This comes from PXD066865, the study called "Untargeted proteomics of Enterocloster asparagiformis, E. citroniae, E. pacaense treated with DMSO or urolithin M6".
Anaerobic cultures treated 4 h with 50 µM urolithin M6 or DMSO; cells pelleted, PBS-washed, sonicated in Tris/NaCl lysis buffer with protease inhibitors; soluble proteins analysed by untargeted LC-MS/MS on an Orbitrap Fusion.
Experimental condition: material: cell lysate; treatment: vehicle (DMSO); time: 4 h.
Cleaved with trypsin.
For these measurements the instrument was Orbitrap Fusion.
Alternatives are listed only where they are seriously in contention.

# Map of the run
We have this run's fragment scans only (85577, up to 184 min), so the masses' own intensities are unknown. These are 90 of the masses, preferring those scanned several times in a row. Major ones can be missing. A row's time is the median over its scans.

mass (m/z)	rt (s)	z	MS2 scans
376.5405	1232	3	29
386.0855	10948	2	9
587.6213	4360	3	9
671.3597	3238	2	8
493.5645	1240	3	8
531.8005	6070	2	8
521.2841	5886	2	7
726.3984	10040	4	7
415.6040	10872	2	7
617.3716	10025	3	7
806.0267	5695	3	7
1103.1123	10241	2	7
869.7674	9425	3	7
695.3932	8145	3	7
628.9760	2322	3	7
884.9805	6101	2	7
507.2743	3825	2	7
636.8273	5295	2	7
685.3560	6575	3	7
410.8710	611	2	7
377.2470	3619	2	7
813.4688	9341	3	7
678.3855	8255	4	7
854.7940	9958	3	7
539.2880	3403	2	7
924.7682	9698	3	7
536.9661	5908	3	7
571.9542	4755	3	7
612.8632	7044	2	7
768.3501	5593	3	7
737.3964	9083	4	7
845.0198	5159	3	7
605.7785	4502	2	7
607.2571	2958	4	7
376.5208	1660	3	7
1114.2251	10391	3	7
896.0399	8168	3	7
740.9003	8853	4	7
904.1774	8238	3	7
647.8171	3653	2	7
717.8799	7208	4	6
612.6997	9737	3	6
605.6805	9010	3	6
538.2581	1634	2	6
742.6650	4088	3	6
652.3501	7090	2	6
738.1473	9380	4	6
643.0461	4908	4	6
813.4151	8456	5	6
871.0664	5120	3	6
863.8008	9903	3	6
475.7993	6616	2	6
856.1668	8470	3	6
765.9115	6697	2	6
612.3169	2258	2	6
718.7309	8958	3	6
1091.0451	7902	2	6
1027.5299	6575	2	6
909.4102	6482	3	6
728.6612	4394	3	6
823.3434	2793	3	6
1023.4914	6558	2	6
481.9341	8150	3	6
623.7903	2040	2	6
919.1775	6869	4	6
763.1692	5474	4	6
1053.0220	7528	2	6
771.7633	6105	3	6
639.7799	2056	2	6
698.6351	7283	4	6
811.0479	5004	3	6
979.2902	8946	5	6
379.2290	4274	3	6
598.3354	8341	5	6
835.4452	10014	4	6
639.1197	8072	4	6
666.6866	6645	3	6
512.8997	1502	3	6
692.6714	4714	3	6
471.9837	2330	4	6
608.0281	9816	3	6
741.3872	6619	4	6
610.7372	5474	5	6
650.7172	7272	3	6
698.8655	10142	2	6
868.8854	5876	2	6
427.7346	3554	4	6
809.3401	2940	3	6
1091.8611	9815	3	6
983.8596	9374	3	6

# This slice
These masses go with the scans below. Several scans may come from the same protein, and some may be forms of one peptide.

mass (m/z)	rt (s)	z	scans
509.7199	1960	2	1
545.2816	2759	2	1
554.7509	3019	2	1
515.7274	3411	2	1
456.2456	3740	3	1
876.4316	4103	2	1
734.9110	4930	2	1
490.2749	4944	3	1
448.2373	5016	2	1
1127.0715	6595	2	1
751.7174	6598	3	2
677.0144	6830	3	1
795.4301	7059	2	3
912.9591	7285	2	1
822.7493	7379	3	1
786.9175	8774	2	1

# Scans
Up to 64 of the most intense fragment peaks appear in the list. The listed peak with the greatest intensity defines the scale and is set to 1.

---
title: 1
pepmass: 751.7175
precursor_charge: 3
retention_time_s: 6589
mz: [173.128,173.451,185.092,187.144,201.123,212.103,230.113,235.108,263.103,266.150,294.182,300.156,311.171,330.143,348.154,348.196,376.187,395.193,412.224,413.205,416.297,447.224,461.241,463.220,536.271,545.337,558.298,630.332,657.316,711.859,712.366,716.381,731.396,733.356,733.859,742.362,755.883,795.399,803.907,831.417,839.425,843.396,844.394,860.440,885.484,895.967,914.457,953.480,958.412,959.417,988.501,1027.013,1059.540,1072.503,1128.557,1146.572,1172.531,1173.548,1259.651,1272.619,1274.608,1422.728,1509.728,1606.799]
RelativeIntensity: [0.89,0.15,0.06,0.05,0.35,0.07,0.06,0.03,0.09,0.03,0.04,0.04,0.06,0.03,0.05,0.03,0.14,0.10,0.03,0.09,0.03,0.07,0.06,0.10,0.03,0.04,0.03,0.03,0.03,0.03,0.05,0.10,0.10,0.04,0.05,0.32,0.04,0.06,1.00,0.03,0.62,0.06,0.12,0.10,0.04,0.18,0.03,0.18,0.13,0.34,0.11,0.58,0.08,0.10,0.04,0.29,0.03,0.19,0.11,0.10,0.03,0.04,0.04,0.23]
Assignments:
416.297	y3 +LRK
545.337	y4 +E
731.396	y6 +GE
860.440	y7 +E
988.501	y8 +Q
1059.540	y9 +A
1146.572	y10 +S
1259.651	y11 +L
630.332	y11++
1422.728	y12 +Y
711.859	y12++
1509.728	y13 +S
1606.799	y14 +P
803.907	y14++
839.425	y15++ +A
895.967	y16++ +I
953.480	y17++ +D
1027.013	y18++ +F
201.123	b2 +TV
348.196	b3 +F
463.220	b4 +D
831.417	b8
1128.557	y10-H2O
795.399	y14-NH3++
558.298	b5-H2O
173.128	a2
185.092	int(PS)
235.108	int(FD-CO)
263.103	int(FD)
300.156	int(DIA)
330.143	int(PSY-H2O)
348.154	int(PSY)
376.187	int(FDI)
447.224	int(FDIA)
461.241	int(PSYL)
712.366	y12++ isotope
Sequence: TVFDIAPSYLSAQEGEELRK [very high]

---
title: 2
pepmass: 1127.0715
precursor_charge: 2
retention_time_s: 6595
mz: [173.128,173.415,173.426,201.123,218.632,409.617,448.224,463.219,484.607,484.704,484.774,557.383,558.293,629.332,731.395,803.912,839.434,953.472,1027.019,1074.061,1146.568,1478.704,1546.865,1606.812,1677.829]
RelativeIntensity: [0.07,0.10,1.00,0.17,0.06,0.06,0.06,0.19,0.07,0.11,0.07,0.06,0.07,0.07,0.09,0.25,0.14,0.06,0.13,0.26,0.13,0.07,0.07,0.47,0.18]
Same neutral mass as scan 1, in a different charge state and at about the same time. Shared peaks include that scan's b4, y6, y10, y14, y14++, y15++, y17++ and y18++.
Assignments:
731.395	y6
1146.568	y10
1606.812	y14
803.912	y14++
1677.829	y15 +A
839.434	y15++
953.472	y17++ +DI
1027.019	y18++ +F
201.123	b2 +TV
463.219	b4 +FD
558.293	b5-H2O
629.332	b6-H2O
173.128	a2
Sequence: TVFDIAPSYLSAQEGEELRK [high]

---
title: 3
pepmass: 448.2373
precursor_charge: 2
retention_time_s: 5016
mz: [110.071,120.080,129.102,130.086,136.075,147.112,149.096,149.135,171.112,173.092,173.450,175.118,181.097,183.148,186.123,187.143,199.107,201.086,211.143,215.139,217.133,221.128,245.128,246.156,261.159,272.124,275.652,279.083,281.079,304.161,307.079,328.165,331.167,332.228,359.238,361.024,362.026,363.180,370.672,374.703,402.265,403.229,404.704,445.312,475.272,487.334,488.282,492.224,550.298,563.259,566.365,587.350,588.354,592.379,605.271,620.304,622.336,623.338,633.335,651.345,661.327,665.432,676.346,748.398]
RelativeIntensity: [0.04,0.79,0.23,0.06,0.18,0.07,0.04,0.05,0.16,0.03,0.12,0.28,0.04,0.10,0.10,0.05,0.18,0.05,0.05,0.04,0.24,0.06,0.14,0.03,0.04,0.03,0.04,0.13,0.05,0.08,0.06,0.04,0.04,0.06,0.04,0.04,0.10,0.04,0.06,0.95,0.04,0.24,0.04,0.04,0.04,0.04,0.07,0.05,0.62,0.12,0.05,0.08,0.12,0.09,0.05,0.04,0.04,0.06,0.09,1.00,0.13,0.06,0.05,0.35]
Assignments:
175.118	y1 +R
304.161	y2 +E
403.229	y3 +V
550.298	y4 +F
275.652	y4++
651.345	y5 +T
748.398	y6 +P
374.703	y6++
245.128	b2 +FP
633.335	y5-H2O
328.165	b3-H2O
217.133	a2
171.112	int(PT-CO)
181.097	int(PT-H2O)
199.107	int(PT)
120.080	immonium F
Sequence: FPTFVER [very high]

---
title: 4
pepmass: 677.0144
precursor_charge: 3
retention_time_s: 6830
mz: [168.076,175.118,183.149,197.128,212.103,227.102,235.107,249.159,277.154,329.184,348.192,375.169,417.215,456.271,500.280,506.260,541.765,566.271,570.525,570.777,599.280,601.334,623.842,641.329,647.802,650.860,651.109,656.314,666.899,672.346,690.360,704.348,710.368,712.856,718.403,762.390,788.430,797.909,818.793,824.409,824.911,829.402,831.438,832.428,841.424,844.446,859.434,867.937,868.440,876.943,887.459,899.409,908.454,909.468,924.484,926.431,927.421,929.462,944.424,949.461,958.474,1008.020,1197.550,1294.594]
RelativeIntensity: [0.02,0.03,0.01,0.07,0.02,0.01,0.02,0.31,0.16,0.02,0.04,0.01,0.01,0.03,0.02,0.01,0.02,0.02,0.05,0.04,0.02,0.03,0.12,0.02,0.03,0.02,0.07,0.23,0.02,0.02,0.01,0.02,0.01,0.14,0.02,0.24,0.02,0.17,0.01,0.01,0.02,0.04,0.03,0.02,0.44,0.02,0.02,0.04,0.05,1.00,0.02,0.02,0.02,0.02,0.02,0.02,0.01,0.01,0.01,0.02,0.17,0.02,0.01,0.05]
Assignments:
175.118	y1 +R
829.402	y6
944.424	y7 +D
656.314	y11++
712.856	y12++ +L
762.390	y13++ +V
797.909	y14++ +A
841.424	y15++ +S
876.943	y16++ +A
958.474	y17++ +Y
277.154	b2 +LY
348.192	b3 +A
506.260	b5 +SA
541.765	y8-H2O++
1197.550	y10-NH3
599.280	y10-NH3++
1294.594	y11-NH3
647.802	y11-NH3++
704.348	y12-NH3++
867.937	y16-H2O++
949.461	y17-H2O++
417.215	b4-H2O
249.159	a2
212.103	int(PGG)
235.107	int(YA)
329.184	int(ASAV)
868.440	y16-H2O++ isotope
Sequence: LYASAVLPGGRDYTFWGR [very high]

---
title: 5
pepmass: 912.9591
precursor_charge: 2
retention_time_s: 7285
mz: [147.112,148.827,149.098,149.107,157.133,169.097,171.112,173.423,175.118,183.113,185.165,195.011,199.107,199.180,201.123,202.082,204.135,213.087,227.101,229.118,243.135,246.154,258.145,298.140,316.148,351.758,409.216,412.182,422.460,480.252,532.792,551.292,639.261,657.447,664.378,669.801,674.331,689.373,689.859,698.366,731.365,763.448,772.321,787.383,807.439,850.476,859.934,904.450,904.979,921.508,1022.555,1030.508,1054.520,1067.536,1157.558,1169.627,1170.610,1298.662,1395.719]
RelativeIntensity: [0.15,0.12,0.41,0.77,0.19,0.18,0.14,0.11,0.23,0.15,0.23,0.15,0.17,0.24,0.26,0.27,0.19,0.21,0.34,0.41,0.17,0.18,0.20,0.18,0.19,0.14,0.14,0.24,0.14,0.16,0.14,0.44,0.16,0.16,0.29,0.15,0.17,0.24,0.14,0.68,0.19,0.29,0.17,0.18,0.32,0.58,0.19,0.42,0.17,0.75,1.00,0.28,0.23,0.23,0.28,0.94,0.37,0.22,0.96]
Assignments:
175.118	y1 +R
246.154	y2 +A
409.216	y3 +Y
480.252	y4 +A
551.292	y5 +A
664.378	y6 +I
763.448	y7 +V
850.476	y8 +S
921.508	y9 +A
1022.555	y10 +T
1169.627	y11 +F
1298.662	y12 +E
1395.719	y13 +P
698.366	y13++
229.118	b2 +LD
316.148	b3 +S
689.373	y13-H2O++
689.859	y13-NH3++
298.140	b3-H2O
412.182	b4-H2O
639.261	b6-NH3
201.123	a2
904.450	parent-NH3++
199.107	int(PE-CO)
202.082	int(SN)
227.101	int(PE)
258.145	int(ASV)
Sequence: LDSNPEFTASVIAAYAR [very high]

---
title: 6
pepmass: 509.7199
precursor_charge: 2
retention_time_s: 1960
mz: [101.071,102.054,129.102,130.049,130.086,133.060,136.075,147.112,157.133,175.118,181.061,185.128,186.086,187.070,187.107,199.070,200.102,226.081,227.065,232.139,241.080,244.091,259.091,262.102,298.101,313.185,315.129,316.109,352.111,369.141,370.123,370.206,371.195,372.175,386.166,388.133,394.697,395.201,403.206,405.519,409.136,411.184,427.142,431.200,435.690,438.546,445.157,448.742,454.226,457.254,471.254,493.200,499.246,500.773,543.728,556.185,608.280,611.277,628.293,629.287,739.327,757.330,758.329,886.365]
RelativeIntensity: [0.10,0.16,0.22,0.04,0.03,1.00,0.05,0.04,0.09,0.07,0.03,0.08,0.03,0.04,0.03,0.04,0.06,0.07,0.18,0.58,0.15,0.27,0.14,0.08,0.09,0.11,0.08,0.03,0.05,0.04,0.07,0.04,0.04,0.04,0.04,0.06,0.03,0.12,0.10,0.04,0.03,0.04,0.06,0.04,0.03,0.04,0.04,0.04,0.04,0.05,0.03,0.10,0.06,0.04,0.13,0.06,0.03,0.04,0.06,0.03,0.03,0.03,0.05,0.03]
Assignments:
133.060	y1 +N
262.102	y2 +E
185.128	b2 +LA
313.185	b3 +Q
370.206	b4 +G
499.246	b5 +E
628.293	b6 +E
757.330	b7 +E
886.365	b8 +E
244.091	y2-H2O
739.327	b7-H2O
157.133	a2
471.254	a5
298.101	int(GEE-H2O)
315.129	int(QGE)
316.109	int(GEE)
370.123	int(EEE-H2O)
386.166	int(AQGE)
388.133	int(EEE)
445.157	int(GEEE)
101.071	immonium Q
102.054	immonium E
Sequence: LAQGEEEEN [very high]

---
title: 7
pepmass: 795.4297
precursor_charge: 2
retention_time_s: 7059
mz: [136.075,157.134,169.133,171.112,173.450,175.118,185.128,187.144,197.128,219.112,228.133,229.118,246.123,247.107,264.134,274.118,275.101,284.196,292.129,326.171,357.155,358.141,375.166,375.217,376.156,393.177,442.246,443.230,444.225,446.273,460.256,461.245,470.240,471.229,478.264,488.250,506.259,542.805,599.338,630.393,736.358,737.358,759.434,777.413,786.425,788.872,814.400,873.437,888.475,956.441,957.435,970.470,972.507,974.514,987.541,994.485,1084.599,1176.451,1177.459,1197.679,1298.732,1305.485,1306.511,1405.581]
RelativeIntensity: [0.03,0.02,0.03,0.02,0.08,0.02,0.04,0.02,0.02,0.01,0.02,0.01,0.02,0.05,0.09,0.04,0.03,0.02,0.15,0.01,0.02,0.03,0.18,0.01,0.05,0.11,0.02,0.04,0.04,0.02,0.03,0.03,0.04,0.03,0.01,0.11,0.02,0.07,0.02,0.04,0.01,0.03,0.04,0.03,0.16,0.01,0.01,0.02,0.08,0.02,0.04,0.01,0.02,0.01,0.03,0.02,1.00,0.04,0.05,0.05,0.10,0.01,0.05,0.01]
Assignments:
175.118	y1 +R
446.273	y4 +TAV
630.393	y6 +AL
759.434	y7 +E
888.475	y8 +E
987.541	y9 +V
1084.599	y10 +P
542.805	y10++
1197.679	y11 +I
599.338	y11++
1298.732	y12 +T
292.129	b2 +QY
393.177	b3 +T
506.259	b4 +I
274.118	b2-H2O
275.101	b2-NH3
375.166	b3-H2O
488.250	b4-H2O
814.400	b7-NH3
264.134	a2
478.264	a4
786.425	parent-H2O++
157.134	int(AL-CO)
169.133	int(PV-CO)
171.112	int(AV)
185.128	int(AL)
197.128	int(PV)
229.118	int(VE)
326.171	int(PVE)
136.075	immonium Y
Sequence: QYTIPVEEALTAVR [very high]

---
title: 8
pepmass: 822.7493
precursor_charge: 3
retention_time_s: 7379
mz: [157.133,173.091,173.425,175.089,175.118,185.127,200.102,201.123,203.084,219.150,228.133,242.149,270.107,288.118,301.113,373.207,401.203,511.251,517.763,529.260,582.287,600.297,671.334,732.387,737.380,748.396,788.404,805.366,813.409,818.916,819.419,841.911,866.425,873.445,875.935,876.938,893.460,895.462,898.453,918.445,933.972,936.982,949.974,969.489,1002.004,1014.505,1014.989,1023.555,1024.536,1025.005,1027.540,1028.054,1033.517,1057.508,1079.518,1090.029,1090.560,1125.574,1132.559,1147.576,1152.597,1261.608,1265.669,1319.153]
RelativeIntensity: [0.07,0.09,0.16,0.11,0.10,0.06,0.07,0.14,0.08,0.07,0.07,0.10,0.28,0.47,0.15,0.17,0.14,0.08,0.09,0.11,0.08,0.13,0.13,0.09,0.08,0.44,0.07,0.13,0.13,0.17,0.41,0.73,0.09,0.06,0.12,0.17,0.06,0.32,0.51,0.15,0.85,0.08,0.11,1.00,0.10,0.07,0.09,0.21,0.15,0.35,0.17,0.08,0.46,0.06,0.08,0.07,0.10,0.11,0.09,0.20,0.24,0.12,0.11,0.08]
Assignments:
175.118	y1 +R
748.396	y6
895.462	y7 +F
1023.555	y8 +K
1152.597	y9 +E
841.911	y14++
898.453	y15++ +I
933.972	y16++ +A
969.489	y17++ +A
1033.517	y18++ +Q
1147.576	y20++ +DL
173.091	b2 +AT
288.118	b3 +D
401.203	b4 +L
529.260	b5 +Q
600.297	b6 +A
671.334	b7 +A
1025.005	y18-NH3++
270.107	b3-H2O
511.251	b5-H2O
582.287	b6-H2O
949.974	b18-H2O++
373.207	a4
157.133	int(AI-CO)
185.127	int(AI)
200.102	int(QA)
242.149	int(LQ)
Sequence: ATDLQAAIGC[+58.0055]AQIEKFPTFVER [high]

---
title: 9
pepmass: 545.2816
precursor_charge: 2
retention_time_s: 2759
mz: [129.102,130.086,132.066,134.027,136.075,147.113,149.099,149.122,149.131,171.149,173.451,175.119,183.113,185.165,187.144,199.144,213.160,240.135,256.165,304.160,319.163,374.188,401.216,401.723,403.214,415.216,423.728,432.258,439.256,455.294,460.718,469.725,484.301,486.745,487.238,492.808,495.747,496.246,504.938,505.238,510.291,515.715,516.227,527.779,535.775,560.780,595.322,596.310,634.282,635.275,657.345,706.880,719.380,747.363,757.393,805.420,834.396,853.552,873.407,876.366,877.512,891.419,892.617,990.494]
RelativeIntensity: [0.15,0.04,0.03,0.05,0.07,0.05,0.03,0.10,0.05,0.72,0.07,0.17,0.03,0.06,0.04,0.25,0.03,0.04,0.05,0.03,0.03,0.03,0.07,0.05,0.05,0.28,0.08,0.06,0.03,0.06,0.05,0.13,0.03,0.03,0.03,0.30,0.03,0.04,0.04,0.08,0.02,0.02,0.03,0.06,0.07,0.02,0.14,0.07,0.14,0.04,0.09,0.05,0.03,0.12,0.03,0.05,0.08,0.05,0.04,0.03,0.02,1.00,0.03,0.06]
Assignments:
175.119	y1 +R
505.238	y4 +NTD
634.282	y5 +E
747.363	y6 +L
374.188	y6++
834.396	y7 +S
891.419	y8 +G
990.494	y9 +V
495.747	y9++
199.144	b2 +VV
256.165	b3 +G
873.407	y8-H2O
486.745	y9-H2O++
487.238	y9-NH3++
171.149	a2
Sequence: VVGSLENTDR [very high]

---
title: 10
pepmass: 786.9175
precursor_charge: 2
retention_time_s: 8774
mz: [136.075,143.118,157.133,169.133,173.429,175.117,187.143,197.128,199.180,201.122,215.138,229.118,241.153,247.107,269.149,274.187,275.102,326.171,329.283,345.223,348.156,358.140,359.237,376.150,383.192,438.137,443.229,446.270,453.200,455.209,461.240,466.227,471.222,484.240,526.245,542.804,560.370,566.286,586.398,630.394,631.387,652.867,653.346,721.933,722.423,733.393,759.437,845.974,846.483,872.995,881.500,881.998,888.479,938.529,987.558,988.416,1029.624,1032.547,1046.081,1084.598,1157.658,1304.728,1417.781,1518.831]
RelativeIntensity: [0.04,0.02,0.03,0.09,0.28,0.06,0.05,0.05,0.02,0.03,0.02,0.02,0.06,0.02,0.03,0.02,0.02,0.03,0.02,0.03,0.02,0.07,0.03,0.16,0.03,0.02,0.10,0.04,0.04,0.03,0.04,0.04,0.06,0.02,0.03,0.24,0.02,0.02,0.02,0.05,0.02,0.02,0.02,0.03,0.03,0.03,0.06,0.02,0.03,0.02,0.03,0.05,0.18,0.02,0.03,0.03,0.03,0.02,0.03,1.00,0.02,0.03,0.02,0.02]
Compared with scan 7, the neutral mass is about 17.02 Da lighter. Shared peaks include scan 7's y1, y4, y6, y7, y8, y9, y10 and y10++. Moved by the same mass: that scan's b2 to 275.102, b3 to 376.150.
Assignments:
175.117	y1 +R
274.187	y2 +V
345.223	y3 +A
446.270	y4 +T
630.394	y6 +AL
759.437	y7 +E
888.479	y8 +E
987.558	y9 +V
1084.598	y10 +P
542.804	y10++
275.102	b2 +(-17.03)-QY
376.150	b3 +T
358.140	b3-H2O
471.222	b4-H2O
247.107	a2
348.156	a3
169.133	int(PV-CO)
187.143	int(TI-CO)
197.128	int(PV)
201.122	int(VE-CO)
215.138	int(TI)
229.118	int(VE)
326.171	int(PVE)
136.075	immonium Y
Sequence: (-17.03)-QYTIPVEEALTAVR [very high]

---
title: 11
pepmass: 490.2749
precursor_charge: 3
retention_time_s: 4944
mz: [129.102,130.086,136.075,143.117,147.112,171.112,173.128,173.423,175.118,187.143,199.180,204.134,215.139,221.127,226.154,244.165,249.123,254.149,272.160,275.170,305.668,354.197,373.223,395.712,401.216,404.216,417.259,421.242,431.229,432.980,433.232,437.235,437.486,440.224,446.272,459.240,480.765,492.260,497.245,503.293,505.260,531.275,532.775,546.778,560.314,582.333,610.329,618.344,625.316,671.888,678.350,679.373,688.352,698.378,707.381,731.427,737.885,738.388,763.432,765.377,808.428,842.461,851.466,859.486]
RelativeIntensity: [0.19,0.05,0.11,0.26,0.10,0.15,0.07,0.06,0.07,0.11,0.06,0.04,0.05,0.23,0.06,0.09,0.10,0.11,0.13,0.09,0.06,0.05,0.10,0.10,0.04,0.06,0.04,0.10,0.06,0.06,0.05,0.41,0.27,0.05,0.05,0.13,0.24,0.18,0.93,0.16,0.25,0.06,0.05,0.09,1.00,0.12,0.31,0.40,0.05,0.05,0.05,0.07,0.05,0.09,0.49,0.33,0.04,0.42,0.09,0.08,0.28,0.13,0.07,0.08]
Assignments:
147.112	y1 +K
275.170	y3 +GA
404.216	y4 +E
505.260	y5 +T
618.344	y6 +L
731.427	y7 +I
859.486	y8 +Q
440.224	b4
497.245	b5 +G
249.123	b5++
610.329	b6 +L
305.668	b6++
738.388	b7 +Q
851.466	b8 +I
129.102	y1-H2O
130.086	y1-NH3
842.461	y8-NH3
421.242	y8-H2O++
582.333	a6
Sequence: RDPAGLQILTEGAK [very high]
Apparently also in the isolation window: GLTFGGSLAR/2 at m/z 489.77, with b2 171.112, y1 175.118, b3 272.160, y4 446.272, y5 503.293, y6 560.314, y7 707.381, y8 808.428

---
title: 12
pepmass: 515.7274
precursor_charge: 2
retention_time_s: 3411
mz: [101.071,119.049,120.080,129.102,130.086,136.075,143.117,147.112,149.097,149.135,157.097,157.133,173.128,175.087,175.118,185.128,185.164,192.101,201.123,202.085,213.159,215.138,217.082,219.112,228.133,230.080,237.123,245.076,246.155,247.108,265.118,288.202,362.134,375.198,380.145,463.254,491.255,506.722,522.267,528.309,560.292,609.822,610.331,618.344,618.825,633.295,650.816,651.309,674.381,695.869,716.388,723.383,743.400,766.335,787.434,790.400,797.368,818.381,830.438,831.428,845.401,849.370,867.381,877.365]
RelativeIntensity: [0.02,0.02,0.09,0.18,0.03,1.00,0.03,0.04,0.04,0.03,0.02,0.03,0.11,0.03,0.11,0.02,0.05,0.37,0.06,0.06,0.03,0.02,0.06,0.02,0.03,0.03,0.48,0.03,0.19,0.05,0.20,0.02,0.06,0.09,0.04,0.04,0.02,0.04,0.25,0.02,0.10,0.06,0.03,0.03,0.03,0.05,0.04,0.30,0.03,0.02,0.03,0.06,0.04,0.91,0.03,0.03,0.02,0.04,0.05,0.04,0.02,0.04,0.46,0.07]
Assignments:
175.118	y1 +R
246.155	y2 +A
375.198	y3 +E
522.267	y4 +F
651.309	y5 +E
766.335	y6 +D
867.381	y7 +T
265.118	b2 +YT
380.145	b3 +D
633.295	y5-H2O
849.370	y7-H2O
247.108	b2-H2O
362.134	b3-H2O
237.123	a2
506.722	parent-H2O++
217.082	int(TD)
245.076	int(DE)
120.080	immonium F
136.075	immonium Y
Sequence: YTDEFEAR [very high]

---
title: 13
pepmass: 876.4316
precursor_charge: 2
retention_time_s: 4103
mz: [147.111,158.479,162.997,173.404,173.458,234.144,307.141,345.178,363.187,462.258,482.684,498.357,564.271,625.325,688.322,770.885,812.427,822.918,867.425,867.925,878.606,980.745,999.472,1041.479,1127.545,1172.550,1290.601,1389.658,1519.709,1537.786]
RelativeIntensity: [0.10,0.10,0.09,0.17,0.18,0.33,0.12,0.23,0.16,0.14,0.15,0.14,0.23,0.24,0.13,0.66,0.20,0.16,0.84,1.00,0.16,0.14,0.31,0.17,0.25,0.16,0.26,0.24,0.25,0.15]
Assignments:
147.111	y1 +K
234.144	y2 +S
363.187	y3 +E
462.258	y4 +V
625.325	y5 +Y
999.472	b9
1127.545	b10 +Q
564.271	b10++
1290.601	b11 +Y
1389.658	b12 +V
345.178	y3-H2O
867.425	parent-H2O++
867.925	parent-NH3++
Sequence: EGTDRNQVVQYVESK [high]

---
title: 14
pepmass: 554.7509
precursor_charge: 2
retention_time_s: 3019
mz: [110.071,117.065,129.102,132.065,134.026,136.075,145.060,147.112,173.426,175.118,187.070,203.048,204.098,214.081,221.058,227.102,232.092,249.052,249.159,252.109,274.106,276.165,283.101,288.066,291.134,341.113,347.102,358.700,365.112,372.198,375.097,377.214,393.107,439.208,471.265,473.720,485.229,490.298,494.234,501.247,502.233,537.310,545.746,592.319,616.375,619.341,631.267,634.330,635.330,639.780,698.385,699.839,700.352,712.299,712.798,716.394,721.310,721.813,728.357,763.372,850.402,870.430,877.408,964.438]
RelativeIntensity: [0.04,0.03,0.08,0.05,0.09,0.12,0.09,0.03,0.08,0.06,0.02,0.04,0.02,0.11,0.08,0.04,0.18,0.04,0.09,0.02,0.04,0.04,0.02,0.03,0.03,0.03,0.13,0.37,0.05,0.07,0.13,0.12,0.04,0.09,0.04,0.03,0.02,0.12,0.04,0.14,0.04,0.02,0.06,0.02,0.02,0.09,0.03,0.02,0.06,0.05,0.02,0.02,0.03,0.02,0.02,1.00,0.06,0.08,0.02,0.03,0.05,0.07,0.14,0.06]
Assignments:
175.118	y1 +R
276.165	y2 +T
377.214	y3 +T
490.298	y4 +L
619.341	y5 +E
716.394	y6 +P
358.700	y6++
877.408	y7 +C[+58.0055]
439.208	y7++
964.438	y8 +S
145.060	b2 +SG
232.092	b3 +S
393.107	b4 +C[+58.0055]
698.385	y6-H2O
473.720	y8-H2O++
502.233	y9-H2O++
214.081	b3-H2O
375.097	b4-H2O
117.065	a2
204.098	a3
365.112	a4
545.746	parent-H2O++
221.058	int(SC[+58.0055]-CO)
227.102	int(PE)
249.052	int(SC[+58.0055])
Sequence: SGSC[+58.0055]PELTTR [high]

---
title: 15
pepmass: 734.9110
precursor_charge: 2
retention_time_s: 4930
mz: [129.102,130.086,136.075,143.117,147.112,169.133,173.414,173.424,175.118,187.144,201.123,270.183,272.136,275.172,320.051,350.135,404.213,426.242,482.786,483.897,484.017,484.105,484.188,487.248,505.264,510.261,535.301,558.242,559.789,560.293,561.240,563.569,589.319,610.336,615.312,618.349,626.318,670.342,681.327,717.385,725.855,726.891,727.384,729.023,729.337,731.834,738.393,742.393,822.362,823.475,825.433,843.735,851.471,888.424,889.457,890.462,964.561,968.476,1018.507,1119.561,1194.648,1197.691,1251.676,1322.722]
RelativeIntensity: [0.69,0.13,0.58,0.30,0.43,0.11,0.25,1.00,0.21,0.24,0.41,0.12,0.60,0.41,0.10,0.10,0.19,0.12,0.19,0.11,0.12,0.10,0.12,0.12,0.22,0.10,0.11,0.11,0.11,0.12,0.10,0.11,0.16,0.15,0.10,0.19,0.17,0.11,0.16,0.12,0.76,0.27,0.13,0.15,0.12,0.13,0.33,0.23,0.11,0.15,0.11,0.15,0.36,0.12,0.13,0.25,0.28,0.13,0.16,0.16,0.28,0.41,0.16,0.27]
The same neutral mass as scan 11, at another charge and at about the same time. The peaks in common include scan 11's b6, b7, b8, y1, y3, y4, y5 and y6.
Assignments:
147.112	y1 +K
275.172	y3 +GA
404.213	y4 +E
505.264	y5 +T
618.349	y6 +L
1197.691	y12
272.136	b2 +RD
610.336	b6
738.393	b7 +Q
851.471	b8 +I
426.242	b8++
964.561	b9 +L
482.786	b9++
1194.648	b11 +TE
1251.676	b12 +G
1322.722	b13 +A
129.102	y1-H2O
130.086	y1-NH3
201.123	y2-NH3
487.248	y5-H2O
589.319	b11-NH3++
Sequence: RDPAGLQILTEGAK [very high]

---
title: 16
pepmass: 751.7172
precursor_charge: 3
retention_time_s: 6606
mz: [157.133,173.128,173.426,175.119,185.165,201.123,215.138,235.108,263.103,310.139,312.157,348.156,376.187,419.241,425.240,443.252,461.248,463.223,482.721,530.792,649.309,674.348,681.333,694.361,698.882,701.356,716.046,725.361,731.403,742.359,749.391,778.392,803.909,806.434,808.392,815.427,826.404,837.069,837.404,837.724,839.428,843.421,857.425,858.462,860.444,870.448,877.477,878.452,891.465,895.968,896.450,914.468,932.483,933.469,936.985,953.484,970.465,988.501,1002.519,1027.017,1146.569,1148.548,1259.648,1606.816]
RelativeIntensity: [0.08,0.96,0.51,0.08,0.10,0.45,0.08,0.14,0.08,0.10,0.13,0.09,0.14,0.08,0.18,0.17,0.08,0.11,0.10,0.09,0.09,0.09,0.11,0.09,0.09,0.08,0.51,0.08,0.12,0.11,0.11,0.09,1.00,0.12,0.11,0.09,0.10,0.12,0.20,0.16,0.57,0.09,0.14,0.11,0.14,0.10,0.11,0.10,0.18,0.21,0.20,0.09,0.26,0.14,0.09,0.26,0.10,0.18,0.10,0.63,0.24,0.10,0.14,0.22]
Same precursor as scan 1 and at about the same time. The peaks in common include scan 1's y10, y11, y14, y14++, y15++, y16++, y17++ and y18++.
Assignments:
731.403	y6
860.444	y7 +E
988.501	y8 +Q
1146.569	y10 +SA
1259.648	y11 +L
1606.816	y14 +PSY
803.909	y14++
839.428	y15++ +A
895.968	y16++ +I
953.484	y17++ +D
1027.017	y18++ +F
201.123	b2 +TV
463.223	b4 +FD
843.421	y7-NH3
173.128	a2
235.108	int(FD-CO)
263.103	int(FD)
348.156	int(PSY)
376.187	int(FDI)
Sequence: TVFDIAPSYLSAQEGEELRK [very high]

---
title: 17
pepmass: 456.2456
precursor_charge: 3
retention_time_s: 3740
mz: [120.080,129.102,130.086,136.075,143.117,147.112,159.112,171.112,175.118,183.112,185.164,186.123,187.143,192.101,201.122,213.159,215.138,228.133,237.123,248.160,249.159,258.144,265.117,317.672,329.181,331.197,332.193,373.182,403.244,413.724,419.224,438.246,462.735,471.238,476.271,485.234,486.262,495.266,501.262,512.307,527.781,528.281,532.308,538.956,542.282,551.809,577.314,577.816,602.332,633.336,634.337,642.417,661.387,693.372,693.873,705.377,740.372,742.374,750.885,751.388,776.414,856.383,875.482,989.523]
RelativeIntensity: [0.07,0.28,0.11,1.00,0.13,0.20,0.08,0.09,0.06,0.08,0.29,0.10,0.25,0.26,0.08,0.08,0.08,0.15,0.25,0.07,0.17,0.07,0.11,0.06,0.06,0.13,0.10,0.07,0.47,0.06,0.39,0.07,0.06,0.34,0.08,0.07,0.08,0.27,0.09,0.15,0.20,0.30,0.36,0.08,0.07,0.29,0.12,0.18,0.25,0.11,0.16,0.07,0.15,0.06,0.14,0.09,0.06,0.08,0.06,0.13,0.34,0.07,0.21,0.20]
Assignments:
147.112	y1 +K
248.160	y2 +T
476.271	y4 +EV
661.387	y6 +GK
331.197	y6++
776.414	y7 +D
875.482	y8 +V
438.246	y8++
989.523	y9 +N
495.266	y9++
551.809	y10++ +L
602.332	y11++ +T
265.117	b2 +YT
129.102	y1-H2O
130.086	y1-NH3
486.262	y9-H2O++
237.123	a2
329.181	int(TLN)
136.075	immonium Y
Sequence: YTLNVDGKEVTK [very high]

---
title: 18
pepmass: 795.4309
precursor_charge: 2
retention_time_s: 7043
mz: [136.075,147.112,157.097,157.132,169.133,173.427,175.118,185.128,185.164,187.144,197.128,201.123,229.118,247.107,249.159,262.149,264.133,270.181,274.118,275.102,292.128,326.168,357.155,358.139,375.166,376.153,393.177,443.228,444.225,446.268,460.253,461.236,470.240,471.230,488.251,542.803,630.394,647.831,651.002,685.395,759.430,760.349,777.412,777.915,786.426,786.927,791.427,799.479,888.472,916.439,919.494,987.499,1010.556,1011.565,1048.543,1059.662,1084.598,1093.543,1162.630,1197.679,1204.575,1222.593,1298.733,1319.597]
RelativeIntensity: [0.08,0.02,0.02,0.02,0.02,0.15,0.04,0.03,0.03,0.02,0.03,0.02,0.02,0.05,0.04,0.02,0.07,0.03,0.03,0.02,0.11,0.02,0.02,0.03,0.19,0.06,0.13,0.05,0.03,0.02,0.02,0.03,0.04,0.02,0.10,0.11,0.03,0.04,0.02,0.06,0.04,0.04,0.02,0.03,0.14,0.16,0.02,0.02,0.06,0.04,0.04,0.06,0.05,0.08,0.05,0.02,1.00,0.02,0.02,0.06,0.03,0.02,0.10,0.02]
The same precursor as scan 7 and at about the same time. Recurring here: scan 7's y4, y6, y7, y8, y10, y10++, y11 and y12.
Assignments:
175.118	y1 +R
446.268	y4 +TAV
630.394	y6 +AL
759.430	y7 +E
888.472	y8 +E
1084.598	y10 +PV
542.803	y10++
1197.679	y11 +I
1298.733	y12 +T
292.128	b2 +QY
393.177	b3 +T
274.118	b2-H2O
275.102	b2-NH3
375.166	b3-H2O
376.153	b3-NH3
488.251	b4-H2O
264.133	a2
786.426	parent-H2O++
786.927	parent-NH3++
157.132	int(AL-CO)
169.133	int(PV-CO)
185.128	int(AL)
197.128	int(PV)
201.123	int(VE-CO)
229.118	int(VE)
326.168	int(PVE)
136.075	immonium Y
Sequence: QYTIPVEEALTAVR [very high]

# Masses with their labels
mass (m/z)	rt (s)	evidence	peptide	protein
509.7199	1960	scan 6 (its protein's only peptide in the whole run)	LAQGEEEEN	ABC transporter permease (A0ABV1D8W2) (rests on one peptide)
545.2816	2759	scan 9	VVGSLENTDR	DegT/DnrJ/EryC1/StrS aminotransferase family protein (C0D8H3)
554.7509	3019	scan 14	SGSC[+58.0055]PELTTR	Meso-diaminopimelate D-dehydrogenase (A0A3E2VDT2)
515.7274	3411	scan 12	YTDEFEAR	DegT/DnrJ/EryC1/StrS aminotransferase family protein (C0D8H3)
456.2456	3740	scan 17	YTLNVDGKEVTK	DegT/DnrJ/EryC1/StrS aminotransferase family protein (C0D8H3)
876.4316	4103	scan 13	EGTDRNQVVQYVESK	DegT/DnrJ/EryC1/StrS aminotransferase family protein (C0D8H3)
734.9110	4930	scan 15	RDPAGLQILTEGAK	Meso-diaminopimelate D-dehydrogenase (A0A3E2VDT2)
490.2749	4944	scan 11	RDPAGLQILTEGAK	Meso-diaminopimelate D-dehydrogenase (A0A3E2VDT2)
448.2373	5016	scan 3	FPTFVER	DegT/DnrJ/EryC1/StrS aminotransferase family protein (C0D8H3)
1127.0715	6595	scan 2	TVFDIAPSYLSAQEGEELRK	Meso-diaminopimelate D-dehydrogenase (A0A3E2VDT2)
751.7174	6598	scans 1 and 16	TVFDIAPSYLSAQEGEELRK	Meso-diaminopimelate D-dehydrogenase (A0A3E2VDT2)
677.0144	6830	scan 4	LYASAVLPGGRDYTFWGR	Meso-diaminopimelate D-dehydrogenase (A0A3E2VDT2)
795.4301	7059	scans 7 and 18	QYTIPVEEALTAVR	Meso-diaminopimelate D-dehydrogenase (A0A3E2VDT2)
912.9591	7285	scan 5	LDSNPEFTASVIAAYAR	Meso-diaminopimelate D-dehydrogenase (A0A3E2VDT2)
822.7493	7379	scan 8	ATDLQAAIGC[+58.0055]AQIEKFPTFVER	DegT/DnrJ/EryC1/StrS aminotransferase family protein (C0D8H3)
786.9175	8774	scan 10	(-17.03)-QYTIPVEEALTAVR	Meso-diaminopimelate D-dehydrogenase (A0A3E2VDT2)

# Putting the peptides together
- Scans 1, 2, 4, 5, 7, 10, 11, 14, 15, 16 and 18: 6 peptides of Meso-diaminopimelate D-dehydrogenase (ABID13_004772, A0A3E2VDT2, Enterocloster citroniae). These scans cover residues 36-49, 133-150, 171-194, 275-291 and 306-325 of its 328 residues.
- Scans 3, 8, 9, 12, 13 and 17: 6 peptides of DegT/DnrJ/EryC1/StrS aminotransferase family protein (CLOSTASPAR_05571, C0D8H3, [Clostridium] asparagiforme). These scans cover residues 67-74, 204-215, 303-324, 365-379 and 409-418 of its 449 residues.